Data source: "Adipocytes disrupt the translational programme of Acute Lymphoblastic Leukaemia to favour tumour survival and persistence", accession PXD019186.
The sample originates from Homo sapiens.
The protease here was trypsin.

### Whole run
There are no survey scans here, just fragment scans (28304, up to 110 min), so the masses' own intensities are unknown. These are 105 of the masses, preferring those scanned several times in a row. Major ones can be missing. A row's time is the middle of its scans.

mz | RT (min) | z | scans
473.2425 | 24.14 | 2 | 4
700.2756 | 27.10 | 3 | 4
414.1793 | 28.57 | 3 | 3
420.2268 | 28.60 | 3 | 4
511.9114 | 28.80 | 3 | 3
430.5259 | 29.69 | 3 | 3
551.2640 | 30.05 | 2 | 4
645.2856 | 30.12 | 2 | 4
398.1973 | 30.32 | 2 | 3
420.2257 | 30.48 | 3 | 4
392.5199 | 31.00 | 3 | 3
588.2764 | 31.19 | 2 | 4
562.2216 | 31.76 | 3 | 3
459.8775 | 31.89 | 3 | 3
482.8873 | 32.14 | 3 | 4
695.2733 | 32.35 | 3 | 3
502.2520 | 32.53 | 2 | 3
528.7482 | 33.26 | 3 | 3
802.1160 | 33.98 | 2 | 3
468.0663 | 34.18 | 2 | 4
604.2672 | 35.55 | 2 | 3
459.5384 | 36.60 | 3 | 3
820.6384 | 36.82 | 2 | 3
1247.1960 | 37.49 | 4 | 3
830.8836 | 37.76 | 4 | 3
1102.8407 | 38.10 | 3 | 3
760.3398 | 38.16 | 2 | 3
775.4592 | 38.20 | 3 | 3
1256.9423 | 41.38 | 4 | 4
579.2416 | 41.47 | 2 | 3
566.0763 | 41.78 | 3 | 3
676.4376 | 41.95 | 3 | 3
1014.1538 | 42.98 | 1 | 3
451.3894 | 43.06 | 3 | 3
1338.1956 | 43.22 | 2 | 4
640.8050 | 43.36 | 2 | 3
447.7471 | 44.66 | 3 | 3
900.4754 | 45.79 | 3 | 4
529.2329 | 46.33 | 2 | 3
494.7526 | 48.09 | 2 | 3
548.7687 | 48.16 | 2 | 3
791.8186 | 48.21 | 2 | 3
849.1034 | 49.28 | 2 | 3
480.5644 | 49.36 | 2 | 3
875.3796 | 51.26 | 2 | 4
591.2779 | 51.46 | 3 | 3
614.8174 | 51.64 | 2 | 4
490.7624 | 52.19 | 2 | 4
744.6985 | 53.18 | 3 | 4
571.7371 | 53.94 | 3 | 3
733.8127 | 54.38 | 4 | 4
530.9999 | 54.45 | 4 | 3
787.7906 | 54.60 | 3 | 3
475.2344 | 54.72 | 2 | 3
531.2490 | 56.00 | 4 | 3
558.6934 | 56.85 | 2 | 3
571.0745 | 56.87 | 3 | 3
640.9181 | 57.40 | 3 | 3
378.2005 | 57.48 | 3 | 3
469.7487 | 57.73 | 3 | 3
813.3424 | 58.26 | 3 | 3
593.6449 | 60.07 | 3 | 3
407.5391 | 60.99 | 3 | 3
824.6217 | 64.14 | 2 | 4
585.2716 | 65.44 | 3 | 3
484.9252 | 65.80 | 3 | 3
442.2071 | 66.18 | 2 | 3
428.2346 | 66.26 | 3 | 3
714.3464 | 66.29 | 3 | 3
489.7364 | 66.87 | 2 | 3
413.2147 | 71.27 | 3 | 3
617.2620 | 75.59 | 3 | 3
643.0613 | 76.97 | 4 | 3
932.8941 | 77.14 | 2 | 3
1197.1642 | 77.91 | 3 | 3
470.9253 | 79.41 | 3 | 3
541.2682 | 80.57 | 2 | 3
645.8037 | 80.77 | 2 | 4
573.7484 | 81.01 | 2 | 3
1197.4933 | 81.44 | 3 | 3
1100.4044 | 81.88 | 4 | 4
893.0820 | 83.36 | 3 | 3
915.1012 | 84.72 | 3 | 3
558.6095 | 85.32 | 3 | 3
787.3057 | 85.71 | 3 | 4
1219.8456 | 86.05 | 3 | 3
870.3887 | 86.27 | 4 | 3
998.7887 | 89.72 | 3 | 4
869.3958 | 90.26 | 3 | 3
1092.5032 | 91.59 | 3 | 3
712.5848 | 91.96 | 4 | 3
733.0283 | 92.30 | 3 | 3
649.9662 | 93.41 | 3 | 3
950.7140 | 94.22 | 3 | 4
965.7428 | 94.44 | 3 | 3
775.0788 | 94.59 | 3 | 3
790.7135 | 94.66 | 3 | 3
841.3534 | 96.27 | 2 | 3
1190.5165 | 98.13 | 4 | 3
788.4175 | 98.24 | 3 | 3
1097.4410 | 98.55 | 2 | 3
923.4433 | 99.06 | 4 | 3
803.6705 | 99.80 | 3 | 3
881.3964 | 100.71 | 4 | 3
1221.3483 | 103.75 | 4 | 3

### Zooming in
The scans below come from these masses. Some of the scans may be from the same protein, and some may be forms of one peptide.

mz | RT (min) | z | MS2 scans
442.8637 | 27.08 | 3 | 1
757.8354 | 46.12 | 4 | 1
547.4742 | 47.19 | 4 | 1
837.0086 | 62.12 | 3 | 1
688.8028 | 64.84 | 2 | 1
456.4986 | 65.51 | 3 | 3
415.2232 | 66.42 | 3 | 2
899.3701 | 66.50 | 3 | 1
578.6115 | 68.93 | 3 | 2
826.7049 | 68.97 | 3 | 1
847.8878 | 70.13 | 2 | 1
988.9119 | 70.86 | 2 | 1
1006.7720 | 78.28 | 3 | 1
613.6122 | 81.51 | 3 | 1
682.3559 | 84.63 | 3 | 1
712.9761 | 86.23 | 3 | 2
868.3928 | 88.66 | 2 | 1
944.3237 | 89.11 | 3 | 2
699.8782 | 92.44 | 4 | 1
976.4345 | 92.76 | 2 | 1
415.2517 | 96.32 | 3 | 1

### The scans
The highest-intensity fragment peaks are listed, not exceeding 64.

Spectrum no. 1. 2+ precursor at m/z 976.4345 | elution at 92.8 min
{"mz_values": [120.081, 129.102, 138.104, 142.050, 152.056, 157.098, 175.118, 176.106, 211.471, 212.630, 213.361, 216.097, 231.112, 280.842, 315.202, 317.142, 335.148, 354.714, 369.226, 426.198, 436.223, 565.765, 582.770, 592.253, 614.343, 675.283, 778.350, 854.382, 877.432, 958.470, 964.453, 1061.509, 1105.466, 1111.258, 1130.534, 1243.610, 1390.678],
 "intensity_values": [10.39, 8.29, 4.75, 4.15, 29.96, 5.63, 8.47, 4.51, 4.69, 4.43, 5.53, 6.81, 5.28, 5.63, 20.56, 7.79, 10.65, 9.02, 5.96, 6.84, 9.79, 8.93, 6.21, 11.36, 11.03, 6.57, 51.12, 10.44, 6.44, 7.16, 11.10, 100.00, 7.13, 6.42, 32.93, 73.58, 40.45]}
Candidates, best first:
- FTSGAFLS(ph)PSVSVQEC(cam)R: very strong
Protein: Nuclear pore complex protein Nup98-Nup96 (NUP98, P52948)
Peak identities: immonium F = 120.081, y1 = 175.118, SGA internal = 216.097, b2-18 = 231.112, y2-18 = 317.142, y2 = 335.148, y10-98(2+) = 565.765, y4 = 592.253, y6 = 778.350, y7 = 877.432, y8 = 964.453, y9 = 1061.509, y10-98 = 1130.534, y11-98 = 1243.610, b14-98 = 1390.678

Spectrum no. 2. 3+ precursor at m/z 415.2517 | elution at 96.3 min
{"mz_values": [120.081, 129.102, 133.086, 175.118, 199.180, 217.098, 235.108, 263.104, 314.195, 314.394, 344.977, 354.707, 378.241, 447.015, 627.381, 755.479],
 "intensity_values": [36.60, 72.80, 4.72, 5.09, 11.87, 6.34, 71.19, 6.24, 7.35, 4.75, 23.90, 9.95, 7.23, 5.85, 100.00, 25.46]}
Candidates, best first:
- DFLLKPELLR: strong
Protein: Spliceosome RNA helicase DDX39B (DDX39B, Q13838) (or a close relative)
Peak identities: immonium F = 120.081, y1 = 175.118, a2 = 235.108, b2 = 263.104, y5(2+) = 314.195, y6(2+) = 378.241, y5 = 627.381, y6 = 755.479

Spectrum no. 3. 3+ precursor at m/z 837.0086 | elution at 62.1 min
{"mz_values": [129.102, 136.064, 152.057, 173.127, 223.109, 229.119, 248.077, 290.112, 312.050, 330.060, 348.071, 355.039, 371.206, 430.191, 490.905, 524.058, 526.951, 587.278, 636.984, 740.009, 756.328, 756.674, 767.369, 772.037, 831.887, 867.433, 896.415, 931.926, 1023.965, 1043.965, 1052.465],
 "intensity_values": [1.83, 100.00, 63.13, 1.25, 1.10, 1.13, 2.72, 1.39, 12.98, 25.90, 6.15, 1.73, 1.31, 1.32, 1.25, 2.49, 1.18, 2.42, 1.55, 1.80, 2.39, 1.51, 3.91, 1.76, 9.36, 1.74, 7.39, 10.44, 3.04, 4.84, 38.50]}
Candidates, best first:
- GSYGS(ph)DAEEEEYRQQLSEHSK: strong
Protein: Tight junction protein 2 (TJP2, Q9UDY2)
Peak identities: y1-18 = 129.102, b3-18 = 290.112, y3 = 371.206, y5 = 587.278, y12(2+) = 767.369, y13(2+) = 831.887, y14(2+) = 896.415, y15(2+) = 931.926, y17-98(2+) = 1023.965, y18-98(2+) = 1052.465

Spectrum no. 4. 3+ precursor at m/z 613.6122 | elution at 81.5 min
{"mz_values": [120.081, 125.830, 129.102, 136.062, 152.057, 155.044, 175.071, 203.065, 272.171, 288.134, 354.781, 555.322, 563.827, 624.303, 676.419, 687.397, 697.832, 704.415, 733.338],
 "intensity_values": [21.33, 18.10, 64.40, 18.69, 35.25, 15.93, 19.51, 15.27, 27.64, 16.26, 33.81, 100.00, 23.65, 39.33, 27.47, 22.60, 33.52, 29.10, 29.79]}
Candidates, best first:
- DSGNAFY(ph)SNVLYRPR: moderate
- DSGNAFYS(ph)NVLYRPR: very weak
- DSGNAFYSNVLY(ph)RPR: very weak
Protein: Isoform 2 of Transmembrane and immunoglobulin domain-containing protein 2 (TMIGD2, Q96BF3-2)
Peak identities (top candidate): immonium F = 120.081, a2 = 175.071, b2 = 203.065, y2 = 272.171, y9(2+) = 624.303, y5-17 = 687.397, y10(2+) = 697.832, y5 = 704.415

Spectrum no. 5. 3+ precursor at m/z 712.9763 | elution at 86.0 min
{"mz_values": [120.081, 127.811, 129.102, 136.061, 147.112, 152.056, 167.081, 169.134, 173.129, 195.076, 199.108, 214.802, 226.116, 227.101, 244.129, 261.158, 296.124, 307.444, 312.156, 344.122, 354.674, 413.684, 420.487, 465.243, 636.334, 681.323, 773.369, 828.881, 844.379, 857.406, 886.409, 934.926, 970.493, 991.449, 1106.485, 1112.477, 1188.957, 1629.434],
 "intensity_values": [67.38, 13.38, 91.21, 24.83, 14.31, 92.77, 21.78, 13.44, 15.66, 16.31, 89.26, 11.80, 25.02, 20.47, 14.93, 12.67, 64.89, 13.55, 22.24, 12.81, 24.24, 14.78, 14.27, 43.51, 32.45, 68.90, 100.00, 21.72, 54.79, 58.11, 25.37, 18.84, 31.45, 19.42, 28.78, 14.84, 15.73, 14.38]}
Candidates, best first:
- TPS(ph)PEPVDKDFYSEFGNK: strong
Protein: Nischarin (NISCH, Q9Y2I1)
Peak identities: immonium F = 120.081, y1-18 = 129.102, y1 = 147.112, b2 = 199.108, PE internal = 227.101, y2-17 = 244.129, y2 = 261.158, PVD internal = 312.156, y7-18(2+) = 413.684, y4 = 465.243, y6 = 681.323, y13(2+) = 773.369, y14-18(2+) = 828.881, y7 = 844.379, y15(2+) = 886.409, y8 = 991.449, y9 = 1106.485

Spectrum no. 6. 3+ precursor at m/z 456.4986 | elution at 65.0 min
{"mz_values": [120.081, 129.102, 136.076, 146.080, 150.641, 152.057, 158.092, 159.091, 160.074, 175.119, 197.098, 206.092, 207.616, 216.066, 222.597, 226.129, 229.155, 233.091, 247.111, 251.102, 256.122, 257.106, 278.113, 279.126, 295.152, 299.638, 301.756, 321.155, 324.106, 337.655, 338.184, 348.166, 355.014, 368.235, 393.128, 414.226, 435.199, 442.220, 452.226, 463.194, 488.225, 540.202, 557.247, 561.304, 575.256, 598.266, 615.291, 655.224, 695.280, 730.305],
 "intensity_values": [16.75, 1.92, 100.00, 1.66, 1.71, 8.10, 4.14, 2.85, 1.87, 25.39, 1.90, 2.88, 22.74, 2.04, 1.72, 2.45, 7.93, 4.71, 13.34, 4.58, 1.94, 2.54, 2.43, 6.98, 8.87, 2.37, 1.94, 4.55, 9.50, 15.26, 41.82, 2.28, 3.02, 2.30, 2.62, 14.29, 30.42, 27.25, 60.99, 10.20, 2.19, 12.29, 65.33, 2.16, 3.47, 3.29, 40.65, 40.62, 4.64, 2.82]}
Candidates, best first:
- S(ph)RS(ph)FDYNYR: very strong
Protein: Serine/arginine-rich splicing factor 10 (SRSF10, O75494)
Peak identities: immonium F = 120.081, immonium Y = 136.076, y1-17 = 158.092, y1 = 175.119, b2-98 = 226.129, YN internal = 278.113, y4-17(2+) = 299.638, y2-17 = 321.155, b2 = 324.106, y2 = 338.184, b3-98 = 393.128, y3-17 = 435.199, y3 = 452.226, b4-98 = 540.202, y4-17 = 598.266, y4 = 615.291, b5-98 = 655.224, y5 = 730.305

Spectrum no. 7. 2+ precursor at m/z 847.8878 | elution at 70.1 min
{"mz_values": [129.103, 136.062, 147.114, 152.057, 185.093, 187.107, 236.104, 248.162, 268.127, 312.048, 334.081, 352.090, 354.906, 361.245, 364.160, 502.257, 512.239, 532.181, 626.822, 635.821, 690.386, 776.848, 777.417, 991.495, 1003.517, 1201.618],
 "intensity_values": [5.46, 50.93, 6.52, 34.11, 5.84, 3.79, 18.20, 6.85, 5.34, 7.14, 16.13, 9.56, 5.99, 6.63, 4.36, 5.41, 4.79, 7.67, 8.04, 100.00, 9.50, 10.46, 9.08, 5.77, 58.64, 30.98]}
Candidates, best first:
- AAPSS(ph)PTPESPTMLTK: strong
- AAPS(ph)SPTPESPTMLTK: very weak
Protein: Inner centromere protein (INCENP, Q9NQS7)
Peak identities (top candidate): y1-18 = 129.103, y1 = 147.114, PS internal = 185.093, y2 = 248.162, PSS(ph)-18 internal = 334.081, PSS(ph) internal = 352.090, y3 = 361.245, y9(2+) = 502.257, PTPES internal = 512.239, y12-98(2+) = 635.821, y6 = 690.386, y14(2+) = 776.848, y7 = 777.417, y9 = 1003.517, y11 = 1201.618

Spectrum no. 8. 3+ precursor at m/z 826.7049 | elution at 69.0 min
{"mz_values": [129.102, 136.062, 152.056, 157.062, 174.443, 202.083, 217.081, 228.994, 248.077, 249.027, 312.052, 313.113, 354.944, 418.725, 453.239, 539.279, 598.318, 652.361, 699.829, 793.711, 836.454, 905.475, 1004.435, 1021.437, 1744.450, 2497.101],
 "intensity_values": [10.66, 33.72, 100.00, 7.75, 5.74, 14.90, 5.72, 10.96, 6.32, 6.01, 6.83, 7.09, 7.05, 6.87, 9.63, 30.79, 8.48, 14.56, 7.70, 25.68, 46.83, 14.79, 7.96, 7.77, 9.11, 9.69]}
Candidates, best first:
- NSESESNKVAAETQS(ph)PSLFGSTK: weak
Protein: Nuclear pore complex protein Nup50 (NUP50, Q9UKX7), if the peptide is right
Peak identities: y1-18 = 129.102, b2 = 202.083, b3-18 = 313.113, y8(2+) = 418.725, y9-98(2+) = 453.239, y5 = 539.279, y6 = 652.361, y8 = 836.454, y9-98 = 905.475

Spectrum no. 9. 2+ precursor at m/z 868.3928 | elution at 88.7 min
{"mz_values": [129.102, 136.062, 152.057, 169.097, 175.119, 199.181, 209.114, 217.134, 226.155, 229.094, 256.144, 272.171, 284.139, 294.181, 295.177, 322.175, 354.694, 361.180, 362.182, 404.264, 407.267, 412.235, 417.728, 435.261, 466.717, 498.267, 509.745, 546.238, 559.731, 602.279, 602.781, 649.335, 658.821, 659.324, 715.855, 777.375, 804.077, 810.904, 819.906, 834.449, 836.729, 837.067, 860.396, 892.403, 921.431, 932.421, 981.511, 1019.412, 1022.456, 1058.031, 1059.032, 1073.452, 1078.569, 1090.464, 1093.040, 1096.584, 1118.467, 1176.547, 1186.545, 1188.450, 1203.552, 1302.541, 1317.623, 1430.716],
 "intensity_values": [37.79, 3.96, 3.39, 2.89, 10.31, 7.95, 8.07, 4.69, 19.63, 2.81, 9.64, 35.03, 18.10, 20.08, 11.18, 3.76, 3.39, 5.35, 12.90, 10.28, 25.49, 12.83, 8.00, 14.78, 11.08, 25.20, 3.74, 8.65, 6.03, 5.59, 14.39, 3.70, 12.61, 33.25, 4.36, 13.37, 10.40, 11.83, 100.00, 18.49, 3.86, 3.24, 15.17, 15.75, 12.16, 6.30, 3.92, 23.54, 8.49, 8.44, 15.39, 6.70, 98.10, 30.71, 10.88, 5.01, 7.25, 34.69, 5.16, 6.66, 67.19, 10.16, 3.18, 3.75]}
Candidates, best first:
- (pyro)-QPLLLS(ph)EDEEDTKR: very strong
Protein: Eukaryotic translation initiation factor 3 subunit C-like protein (EIF3CL, B5ME19) (or a close relative)
Peak identities: y1 = 175.119, a3 = 294.181, b3 = 322.175, y3 = 404.264, a4 = 407.267, b4 = 435.261, y10-98(2+) = 602.279, y11-98(2+) = 658.821, y6 = 777.375, y7 = 892.403, y9-98 = 1090.464, y9 = 1188.450, y10-98 = 1203.552

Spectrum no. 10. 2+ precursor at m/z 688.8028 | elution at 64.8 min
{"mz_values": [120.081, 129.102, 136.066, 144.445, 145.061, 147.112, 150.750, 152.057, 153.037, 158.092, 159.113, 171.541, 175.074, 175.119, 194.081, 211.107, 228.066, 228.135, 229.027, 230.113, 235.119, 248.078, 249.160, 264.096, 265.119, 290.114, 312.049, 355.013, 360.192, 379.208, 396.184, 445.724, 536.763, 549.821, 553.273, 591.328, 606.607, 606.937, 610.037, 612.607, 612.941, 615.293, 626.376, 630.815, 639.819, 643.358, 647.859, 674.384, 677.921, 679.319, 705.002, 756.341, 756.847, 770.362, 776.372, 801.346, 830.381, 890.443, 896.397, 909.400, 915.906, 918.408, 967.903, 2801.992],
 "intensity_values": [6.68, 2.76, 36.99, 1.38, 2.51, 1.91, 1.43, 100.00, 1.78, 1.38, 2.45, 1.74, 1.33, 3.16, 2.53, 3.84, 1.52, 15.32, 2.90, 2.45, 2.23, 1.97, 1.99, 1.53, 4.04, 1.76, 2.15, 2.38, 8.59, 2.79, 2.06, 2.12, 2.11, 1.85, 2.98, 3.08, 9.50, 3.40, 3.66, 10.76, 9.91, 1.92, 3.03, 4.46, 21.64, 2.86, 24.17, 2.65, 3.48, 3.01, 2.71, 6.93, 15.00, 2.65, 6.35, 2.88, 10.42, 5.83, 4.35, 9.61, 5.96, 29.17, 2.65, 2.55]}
Candidates, best first:
- GSY(ph)VSIHSSGFR: weak
- GS(ph)YVSIHSSGFR: very weak
Protein: Spliceosome RNA helicase DDX39B (DDX39B, Q13838) (or a close relative)
Peak identities (top candidate): immonium F = 120.081, b2 = 145.061, y1-17 = 158.092, y1 = 175.119, y3 = 379.208, y8(2+) = 445.724, y5 = 553.273, parent-98(2+) = 639.819, y8 = 890.443

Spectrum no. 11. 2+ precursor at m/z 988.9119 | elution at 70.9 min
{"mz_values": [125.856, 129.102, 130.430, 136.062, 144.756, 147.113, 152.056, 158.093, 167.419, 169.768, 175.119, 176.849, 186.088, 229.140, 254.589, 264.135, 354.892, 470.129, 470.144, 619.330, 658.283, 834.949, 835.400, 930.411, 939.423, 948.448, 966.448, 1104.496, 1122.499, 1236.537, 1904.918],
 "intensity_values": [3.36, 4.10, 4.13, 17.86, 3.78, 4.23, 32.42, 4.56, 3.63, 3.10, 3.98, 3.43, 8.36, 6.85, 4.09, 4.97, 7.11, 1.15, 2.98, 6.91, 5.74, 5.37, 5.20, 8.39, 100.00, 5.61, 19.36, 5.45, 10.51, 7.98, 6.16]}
Candidates, best first:
- NATDLQNS(ph)SMSEEELTK: weak
- NATDLQNSS(ph)MSEEELTK: weak
Protein: Peroxisomal biogenesis factor 19 (PEX19, P40855)
Peak identities (top candidate): y1-18 = 129.102, y1 = 147.113, a2 = 158.093, b2 = 186.088, y5 = 619.330, y7 = 835.400, y8-18 = 948.448, y8 = 966.448, y10-98 = 1122.499, y11-98 = 1236.537

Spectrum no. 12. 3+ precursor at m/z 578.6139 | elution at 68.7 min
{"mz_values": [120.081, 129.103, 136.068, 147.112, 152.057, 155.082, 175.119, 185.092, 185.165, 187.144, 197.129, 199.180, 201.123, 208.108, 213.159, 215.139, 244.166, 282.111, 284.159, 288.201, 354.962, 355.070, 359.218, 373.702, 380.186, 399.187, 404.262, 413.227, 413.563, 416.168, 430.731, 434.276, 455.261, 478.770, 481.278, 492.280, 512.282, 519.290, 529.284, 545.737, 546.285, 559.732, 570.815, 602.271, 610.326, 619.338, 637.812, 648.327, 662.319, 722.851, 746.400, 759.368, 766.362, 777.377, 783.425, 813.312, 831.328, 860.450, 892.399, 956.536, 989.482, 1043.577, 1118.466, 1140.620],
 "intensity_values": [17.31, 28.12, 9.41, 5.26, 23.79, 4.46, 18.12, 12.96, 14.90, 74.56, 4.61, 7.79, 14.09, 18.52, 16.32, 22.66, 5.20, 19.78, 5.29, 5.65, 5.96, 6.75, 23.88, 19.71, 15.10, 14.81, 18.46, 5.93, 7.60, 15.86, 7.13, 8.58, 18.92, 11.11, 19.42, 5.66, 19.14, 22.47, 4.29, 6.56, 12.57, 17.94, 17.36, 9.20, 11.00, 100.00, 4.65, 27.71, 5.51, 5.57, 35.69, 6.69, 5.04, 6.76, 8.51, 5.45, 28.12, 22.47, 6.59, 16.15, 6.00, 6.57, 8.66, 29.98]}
Candidates, best first:
- TLS(ph)DPPSPLPHGPPNK: moderate
- T(ph)LSDPPSPLPHGPPNK: very weak
Protein: Arf-GAP with SH3 domain, ANK repeat and PH domain-containing protein 1 (ASAP1, Q9ULH1)
Peak identities (top candidate): y1-18 = 129.103, y1 = 147.112, GP internal = 155.082, PS internal = 185.092, a2 = 187.144, b2-18 = 197.129, b2 = 215.139, b3-98 = 284.159, y7(2+) = 373.702, b4-98 = 399.187, y4 = 455.261, y9(2+) = 478.770, PPSPL internal = 492.280, y5 = 512.282, y11(2+) = 570.815, y12-18(2+) = 610.326, y12(2+) = 619.338, y7 = 746.400, b8-98 = 777.377, y9 = 956.536, y10 = 1043.577, y11 = 1140.620

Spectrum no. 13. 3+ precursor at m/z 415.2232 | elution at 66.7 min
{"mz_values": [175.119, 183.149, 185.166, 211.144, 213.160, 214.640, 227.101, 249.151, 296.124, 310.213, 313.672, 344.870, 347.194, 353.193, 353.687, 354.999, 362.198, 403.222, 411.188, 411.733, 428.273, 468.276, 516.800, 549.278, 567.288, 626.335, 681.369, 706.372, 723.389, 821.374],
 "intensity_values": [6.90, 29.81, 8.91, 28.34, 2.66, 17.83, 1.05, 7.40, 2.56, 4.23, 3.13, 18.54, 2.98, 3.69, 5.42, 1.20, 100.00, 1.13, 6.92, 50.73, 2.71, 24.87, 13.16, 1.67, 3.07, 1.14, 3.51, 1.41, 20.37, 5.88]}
Candidates, best first:
- LPLVPES(ph)PRR: very strong
Protein: Zinc finger C3HC-type protein 1 (ZC3HC1, Q86WB0)
Peak identities: y1 = 175.119, a2 = 183.149, LV-28 internal = 185.166, b2 = 211.144, LV internal = 213.160, y3(2+) = 214.640, PE internal = 227.101, y4-98(2+) = 249.151, PLV internal = 310.213, y5-98(2+) = 313.672, y6-98(2+) = 362.198, y6(2+) = 411.188, y7-98(2+) = 411.733, y3 = 428.273, y8-98(2+) = 468.276, y9-98(2+) = 516.800, y5-98 = 626.335, y6-98 = 723.389, y6 = 821.374

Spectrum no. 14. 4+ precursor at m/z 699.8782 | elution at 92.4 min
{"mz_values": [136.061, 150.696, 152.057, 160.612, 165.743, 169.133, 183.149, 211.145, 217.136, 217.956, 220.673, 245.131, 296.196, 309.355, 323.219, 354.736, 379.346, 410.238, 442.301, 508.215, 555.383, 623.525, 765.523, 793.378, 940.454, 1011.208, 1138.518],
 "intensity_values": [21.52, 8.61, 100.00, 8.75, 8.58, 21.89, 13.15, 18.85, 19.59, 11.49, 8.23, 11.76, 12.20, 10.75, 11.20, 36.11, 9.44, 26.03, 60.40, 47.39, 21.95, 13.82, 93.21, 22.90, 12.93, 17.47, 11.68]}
Candidates, best first:
- EGSTQQLQTTS(ph)PKPLVQQPILPVVK: very weak
- EGS(ph)TQQLQTTSPKPLVQQPILPVVK: very weak
- EGSTQQLQTT(ph)SPKPLVQQPILPVVK: very weak
- EGSTQQLQT(ph)TSPKPLVQQPILPVVK: very weak
Protein: Isoform 3 of RNA-binding protein 26 (RBM26, Q5T8P6-3), if the peptide is right
Peak identities (top candidate): PVV internal = 296.196, y4 = 442.301, y5 = 555.383, y7 = 765.523

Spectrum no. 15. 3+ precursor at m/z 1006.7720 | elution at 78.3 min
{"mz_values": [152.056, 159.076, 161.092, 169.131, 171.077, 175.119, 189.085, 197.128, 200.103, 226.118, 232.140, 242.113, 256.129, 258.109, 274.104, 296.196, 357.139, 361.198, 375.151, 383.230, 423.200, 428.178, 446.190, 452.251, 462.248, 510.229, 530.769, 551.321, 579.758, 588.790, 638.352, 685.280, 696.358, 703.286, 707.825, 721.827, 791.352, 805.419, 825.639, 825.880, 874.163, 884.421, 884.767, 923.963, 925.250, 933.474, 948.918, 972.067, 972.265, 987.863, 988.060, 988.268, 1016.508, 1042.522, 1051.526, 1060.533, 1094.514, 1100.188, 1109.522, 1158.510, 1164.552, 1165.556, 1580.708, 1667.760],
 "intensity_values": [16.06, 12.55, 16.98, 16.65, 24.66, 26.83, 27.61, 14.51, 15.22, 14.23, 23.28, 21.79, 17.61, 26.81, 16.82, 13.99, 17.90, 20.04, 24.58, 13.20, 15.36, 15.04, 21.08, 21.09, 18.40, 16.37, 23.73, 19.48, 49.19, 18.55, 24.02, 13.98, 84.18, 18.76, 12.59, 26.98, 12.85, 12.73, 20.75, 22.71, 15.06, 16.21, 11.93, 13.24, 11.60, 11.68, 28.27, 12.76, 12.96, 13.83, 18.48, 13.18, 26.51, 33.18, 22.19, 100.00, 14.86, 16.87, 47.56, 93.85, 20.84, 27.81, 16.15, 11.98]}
Candidates, best first:
- TSADAQEPASPVVSPQQS(ph)PPTS(ph)PHTWR: weak
- TSADAQEPASPVVS(ph)PQQSPPTS(ph)PHTWR: very weak
- TSADAQEPASPVVSPQQS(ph)PPT(ph)SPHTWR: very weak
- TSADAQEPAS(ph)PVVSPQQSPPTS(ph)PHTWR: very weak
Protein: RalBP1-associated Eps domain-containing protein 1 (REPS1, Q96D71)
Peak identities (top candidate): SA internal = 159.076, a2 = 161.092, b2-18 = 171.077, y1 = 175.119, b2 = 189.085, PV internal = 197.128, AQ internal = 200.103, PQ internal = 226.118, b3-18 = 242.113, PAS internal = 256.129, QE internal = 258.109, SAD internal = 274.104, PVV internal = 296.196, b4-18 = 357.139, y2 = 361.198, b4 = 375.151, SPVV internal = 383.230, b5-18 = 428.178, b5 = 446.190, PASPV internal = 452.251, y3 = 462.248, y9-98(2+) = 530.769, PASPVV internal = 551.321, y9(2+) = 579.758, b7-18 = 685.280, y5 = 696.358, b7 = 703.286, y9-98 = 1060.533, y20-98(2+) = 1109.522, y9 = 1158.510, y13-98 = 1580.708

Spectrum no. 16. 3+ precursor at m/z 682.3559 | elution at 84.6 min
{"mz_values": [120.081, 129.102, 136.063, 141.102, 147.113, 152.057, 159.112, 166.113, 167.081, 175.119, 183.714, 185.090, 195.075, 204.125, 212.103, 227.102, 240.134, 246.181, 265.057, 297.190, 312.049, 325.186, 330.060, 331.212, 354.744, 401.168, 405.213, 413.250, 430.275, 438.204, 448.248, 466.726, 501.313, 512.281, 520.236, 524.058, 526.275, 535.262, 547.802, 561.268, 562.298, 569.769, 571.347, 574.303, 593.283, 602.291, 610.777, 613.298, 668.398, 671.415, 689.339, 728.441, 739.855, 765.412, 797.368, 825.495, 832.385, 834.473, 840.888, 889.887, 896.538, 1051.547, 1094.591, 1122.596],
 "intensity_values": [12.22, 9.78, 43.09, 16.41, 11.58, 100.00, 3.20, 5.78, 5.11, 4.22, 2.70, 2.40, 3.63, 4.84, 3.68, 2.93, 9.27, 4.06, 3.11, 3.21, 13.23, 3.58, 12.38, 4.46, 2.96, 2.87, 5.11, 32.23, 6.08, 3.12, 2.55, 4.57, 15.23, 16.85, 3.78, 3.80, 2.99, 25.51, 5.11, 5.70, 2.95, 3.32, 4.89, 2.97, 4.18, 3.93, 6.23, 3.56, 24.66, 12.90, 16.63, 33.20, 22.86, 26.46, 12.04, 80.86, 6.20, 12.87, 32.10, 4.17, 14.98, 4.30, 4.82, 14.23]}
Candidates, best first:
- DSDKRPS(ph)LGLAPGGLAVVGR: moderate
- DS(ph)DKRPSLGLAPGGLAVVGR: very weak
Protein: Protein Wiz (WIZ, O95785)
Peak identities (top candidate): y1 = 175.119, PGG internal = 212.103, PGGL internal = 325.186, y3 = 331.212, y9(2+) = 413.250, y4 = 430.275, y5 = 501.313, b10-98(2+) = 526.275, b5 = 602.291, b11(2+) = 610.777, y7 = 671.415, y8 = 728.441, y9 = 825.495, y10 = 896.538, b10-98 = 1051.547, b11-98 = 1122.596

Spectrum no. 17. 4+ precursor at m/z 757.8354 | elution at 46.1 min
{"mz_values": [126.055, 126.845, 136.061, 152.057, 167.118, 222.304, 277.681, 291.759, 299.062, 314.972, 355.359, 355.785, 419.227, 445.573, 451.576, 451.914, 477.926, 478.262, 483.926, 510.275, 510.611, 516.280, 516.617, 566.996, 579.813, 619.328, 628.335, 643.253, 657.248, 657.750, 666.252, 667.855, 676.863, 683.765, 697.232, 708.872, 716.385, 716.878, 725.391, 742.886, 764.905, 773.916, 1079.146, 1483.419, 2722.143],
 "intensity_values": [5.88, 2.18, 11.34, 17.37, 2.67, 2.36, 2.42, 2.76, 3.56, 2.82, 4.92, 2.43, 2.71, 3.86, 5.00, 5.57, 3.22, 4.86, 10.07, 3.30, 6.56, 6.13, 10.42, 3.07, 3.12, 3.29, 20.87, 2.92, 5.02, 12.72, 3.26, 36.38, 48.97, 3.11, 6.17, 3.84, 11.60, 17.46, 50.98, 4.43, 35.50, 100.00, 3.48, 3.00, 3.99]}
Candidates, best first:
- (pyro)-QRS(ph)HSGTS(ph)PDNTAPPPPPPRPQPSHSR: very weak
- (pyro)-QRSHS(ph)GTS(ph)PDNTAPPPPPPRPQPSHSR: very weak
- (pyro)-QRSHSGT(ph)S(ph)PDNTAPPPPPPRPQPSHSR: very weak
Protein: RalBP1-associated Eps domain-containing protein 1 (REPS1, Q96D71), if the peptide is right
Peak identities (top candidate): y11(3+) = 419.227, y12(3+) = 451.576, y12(3+) iso1 = 451.914, y13(3+) = 483.926, y14(3+) = 516.280, y14(3+) iso1 = 516.617, y10(2+) = 579.813, y11-18(2+) = 619.328, y11(2+) = 628.335, b12-98(2+) = 657.248, y12-18(2+) = 667.855, y12(2+) = 676.863, b12-18(2+) = 697.232, y13-18(2+) = 716.385, y13-17(2+) = 716.878, y13(2+) = 725.391, y14-18(2+) = 764.905, y14(2+) = 773.916

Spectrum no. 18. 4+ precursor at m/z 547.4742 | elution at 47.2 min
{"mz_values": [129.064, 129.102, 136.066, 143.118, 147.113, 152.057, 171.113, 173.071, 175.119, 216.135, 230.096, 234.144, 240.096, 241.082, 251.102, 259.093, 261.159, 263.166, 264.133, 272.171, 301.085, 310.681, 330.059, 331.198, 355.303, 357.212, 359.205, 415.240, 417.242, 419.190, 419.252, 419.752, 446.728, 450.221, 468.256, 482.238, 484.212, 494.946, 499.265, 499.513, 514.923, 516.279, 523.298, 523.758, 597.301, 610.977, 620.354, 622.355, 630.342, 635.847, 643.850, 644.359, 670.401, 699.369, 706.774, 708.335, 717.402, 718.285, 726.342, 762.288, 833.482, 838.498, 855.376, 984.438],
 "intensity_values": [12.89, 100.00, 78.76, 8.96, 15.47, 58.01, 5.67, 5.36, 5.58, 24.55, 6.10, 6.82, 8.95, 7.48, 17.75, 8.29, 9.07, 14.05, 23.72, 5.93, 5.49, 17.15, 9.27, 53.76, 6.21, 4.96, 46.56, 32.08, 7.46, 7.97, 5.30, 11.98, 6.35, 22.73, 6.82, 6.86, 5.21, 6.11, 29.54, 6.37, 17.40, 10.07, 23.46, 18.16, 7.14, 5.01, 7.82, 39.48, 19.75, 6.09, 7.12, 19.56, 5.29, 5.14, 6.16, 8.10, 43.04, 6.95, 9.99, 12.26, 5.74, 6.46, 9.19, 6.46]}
Candidates, best first:
- SKYGLQDS(ph)DEEEEEHPSK: strong
- SKY(ph)GLQDSDEEEEEHPSK: very weak
Protein: Nuclear pore complex protein Nup98-Nup96 (NUP98, P52948)
Peak identities (top candidate): y1-18 = 129.102, y1 = 147.113, b2 = 216.135, y2 = 234.144, y3 = 331.198, b4-17 = 419.190, y4 = 468.256, y5 = 597.301, y12-98(2+) = 706.774, y6-18 = 708.335, y6 = 726.342, y7 = 855.376

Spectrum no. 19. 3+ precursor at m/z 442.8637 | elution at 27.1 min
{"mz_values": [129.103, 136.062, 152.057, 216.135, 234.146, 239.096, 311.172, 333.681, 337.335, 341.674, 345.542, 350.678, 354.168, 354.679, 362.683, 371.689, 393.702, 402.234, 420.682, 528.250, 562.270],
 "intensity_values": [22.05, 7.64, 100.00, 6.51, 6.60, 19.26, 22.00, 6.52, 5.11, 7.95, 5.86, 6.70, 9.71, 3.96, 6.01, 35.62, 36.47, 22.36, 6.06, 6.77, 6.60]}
Candidates, best first:
- SKTPSS(ph)PC(cam)PASK: weak
- SKT(ph)PSSPC(cam)PASK: very weak
- SKTPS(ph)SPC(cam)PASK: very weak
Protein: Inner centromere protein (INCENP, Q9NQS7)
Peak identities (top candidate): y1-18 = 129.103, b2 = 216.135, y2 = 234.146, y4 = 402.234, y5 = 562.270

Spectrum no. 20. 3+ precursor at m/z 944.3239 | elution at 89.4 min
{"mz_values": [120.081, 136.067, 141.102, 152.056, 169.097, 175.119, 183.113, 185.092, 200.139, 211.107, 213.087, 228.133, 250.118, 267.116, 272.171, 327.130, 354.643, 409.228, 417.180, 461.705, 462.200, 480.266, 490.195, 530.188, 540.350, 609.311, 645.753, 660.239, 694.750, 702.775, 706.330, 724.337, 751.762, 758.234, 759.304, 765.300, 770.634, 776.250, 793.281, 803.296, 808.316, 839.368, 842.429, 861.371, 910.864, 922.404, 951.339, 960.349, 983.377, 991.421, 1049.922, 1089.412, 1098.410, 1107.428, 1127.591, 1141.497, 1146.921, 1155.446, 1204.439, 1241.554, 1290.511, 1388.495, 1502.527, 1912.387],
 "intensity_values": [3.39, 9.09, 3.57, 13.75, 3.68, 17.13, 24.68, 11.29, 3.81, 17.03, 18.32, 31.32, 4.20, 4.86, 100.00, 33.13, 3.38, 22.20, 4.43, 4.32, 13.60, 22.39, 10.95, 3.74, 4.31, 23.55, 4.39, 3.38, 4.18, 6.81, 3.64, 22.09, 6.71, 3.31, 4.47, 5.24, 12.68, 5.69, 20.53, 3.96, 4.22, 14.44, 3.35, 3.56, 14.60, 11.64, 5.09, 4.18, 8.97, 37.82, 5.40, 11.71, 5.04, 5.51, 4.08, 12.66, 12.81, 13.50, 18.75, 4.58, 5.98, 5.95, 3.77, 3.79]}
Candidates, best first:
- INPDNY(ph)GMDLNSDDS(ph)T(ph)DDEAHPR: weak
- INPDNYGMDLNS(ph)DDS(ph)T(ph)DDEAHPR: very weak
- INPDNY(ph)GMDLNS(ph)DDST(ph)DDEAHPR: very weak
Protein: Inner centromere protein (INCENP, Q9NQS7)
Peak identities (top candidate): y1 = 175.119, PD-28 internal = 185.092, a2 = 200.139, b2-17 = 211.107, PD internal = 213.087, b2 = 228.133, y2 = 272.171, NPD internal = 327.130, y3 = 409.228, GMDL internal = 417.180, y8-98(2+) = 461.705, y4 = 480.266, y5 = 609.311, y11-98(2+) = 660.239, y6-18 = 706.330, y6 = 724.337, y7 = 839.368, y8-98 = 922.404, y9-98 = 1089.412, y10-98 = 1204.439

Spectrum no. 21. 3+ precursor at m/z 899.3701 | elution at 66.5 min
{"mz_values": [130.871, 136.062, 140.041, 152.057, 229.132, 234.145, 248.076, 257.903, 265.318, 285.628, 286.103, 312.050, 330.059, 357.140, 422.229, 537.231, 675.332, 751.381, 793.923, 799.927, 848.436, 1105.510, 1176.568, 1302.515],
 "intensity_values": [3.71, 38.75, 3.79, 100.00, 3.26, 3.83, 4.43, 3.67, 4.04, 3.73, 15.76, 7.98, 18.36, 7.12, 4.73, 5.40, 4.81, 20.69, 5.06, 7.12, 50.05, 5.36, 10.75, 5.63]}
Candidates, best first:
- DTSATS(ph)QSVNGS(ph)PQAEQPSLESTSK: very weak
- DTS(ph)ATSQSVNGS(ph)PQAEQPSLESTSK: very weak
- DTSATSQS(ph)VNGS(ph)PQAEQPSLESTSK: very weak
- DT(ph)SATSQSVNGS(ph)PQAEQPSLESTSK: very weak
Protein: Zinc finger C3HC-type protein 1 (ZC3HC1, Q86WB0), if the peptide is right
Peak identities (top candidate): y2 = 234.145, b3-18 = 286.103, b4-18 = 357.140, y4 = 422.229, y7 = 751.381, y8 = 848.436, y11 = 1176.568

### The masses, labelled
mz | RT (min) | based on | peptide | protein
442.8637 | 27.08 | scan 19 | SKTPSS(ph)PC(cam)PASK (site uncertain) | INCENP
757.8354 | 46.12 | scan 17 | (pyro)-QRS(ph)HSGTS(ph)PDNTAPPPPPPRPQPSHSR (only a guess) | REPS1, if the peptide is right
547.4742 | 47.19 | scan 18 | SKYGLQDS(ph)DEEEEEHPSK (site uncertain) | NUP98
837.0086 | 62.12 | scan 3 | GSYGS(ph)DAEEEEYRQQLSEHSK | TJP2
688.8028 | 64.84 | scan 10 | GSY(ph)VSIHSSGFR (site uncertain) | DDX39B (or a close relative)
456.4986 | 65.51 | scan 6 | S(ph)RS(ph)FDYNYR | SRSF10
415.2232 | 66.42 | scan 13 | LPLVPES(ph)PRR | ZC3HC1
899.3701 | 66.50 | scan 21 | DTSATS(ph)QSVNGS(ph)PQAEQPSLESTSK (only a guess) | ZC3HC1, if the peptide is right
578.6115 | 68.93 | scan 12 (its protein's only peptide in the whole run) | TLS(ph)DPPSPLPHGPPNK (site uncertain) | ASAP1 (rests on one peptide)
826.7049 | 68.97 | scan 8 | NSESESNKVAAETQS(ph)PSLFGSTK (uncertain) | NUP50, if the peptide is right
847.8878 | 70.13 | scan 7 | AAPSS(ph)PTPESPTMLTK (site uncertain) | INCENP
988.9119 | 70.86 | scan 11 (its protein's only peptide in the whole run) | NATDLQNS(ph)SMSEEELTK (site uncertain) | PEX19 (rests on one peptide)
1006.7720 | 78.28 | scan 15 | TSADAQEPASPVVSPQQS(ph)PPTS(ph)PHTWR (site uncertain) | REPS1
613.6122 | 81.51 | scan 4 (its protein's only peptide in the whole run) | DSGNAFY(ph)SNVLYRPR (site uncertain) | TMIGD2 (rests on one peptide)
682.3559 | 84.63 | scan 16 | DSDKRPS(ph)LGLAPGGLAVVGR (site uncertain) | WIZ
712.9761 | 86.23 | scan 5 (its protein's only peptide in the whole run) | TPS(ph)PEPVDKDFYSEFGNK | NISCH (rests on one peptide)
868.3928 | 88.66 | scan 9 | (pyro)-QPLLLS(ph)EDEEDTKR | EIF3CL (or a close relative)
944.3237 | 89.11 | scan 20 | INPDNY(ph)GMDLNSDDS(ph)T(ph)DDEAHPR (site uncertain) | INCENP
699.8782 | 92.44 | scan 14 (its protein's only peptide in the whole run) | EGSTQQLQTTS(ph)PKPLVQQPILPVVK (only a guess) | RBM26, if the peptide is right (rests on one peptide)
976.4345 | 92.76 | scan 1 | FTSGAFLS(ph)PSVSVQEC(cam)R | NUP98
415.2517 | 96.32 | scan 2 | DFLLKPELLR | DDX39B (or a close relative)

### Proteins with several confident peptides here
- Scans 1 and 18: 2 peptides of Nuclear pore complex protein Nup98-Nup96 (NUP98, P52948). These scans cover residues 881-898 and 1053-1069 of its 1817 residues.
- Scans 2 and 10: 2 peptides of Spliceosome RNA helicase DDX39B (DDX39B, Q13838). These scans cover residues 37-58 of its 428 residues. Each could also come from a close relative.
- Scans 7, 19 and 20: 3 peptides of Inner centromere protein (INCENP, Q9NQS7). These scans cover residues 139-154, 476-487 and 817-839 of its 918 residues.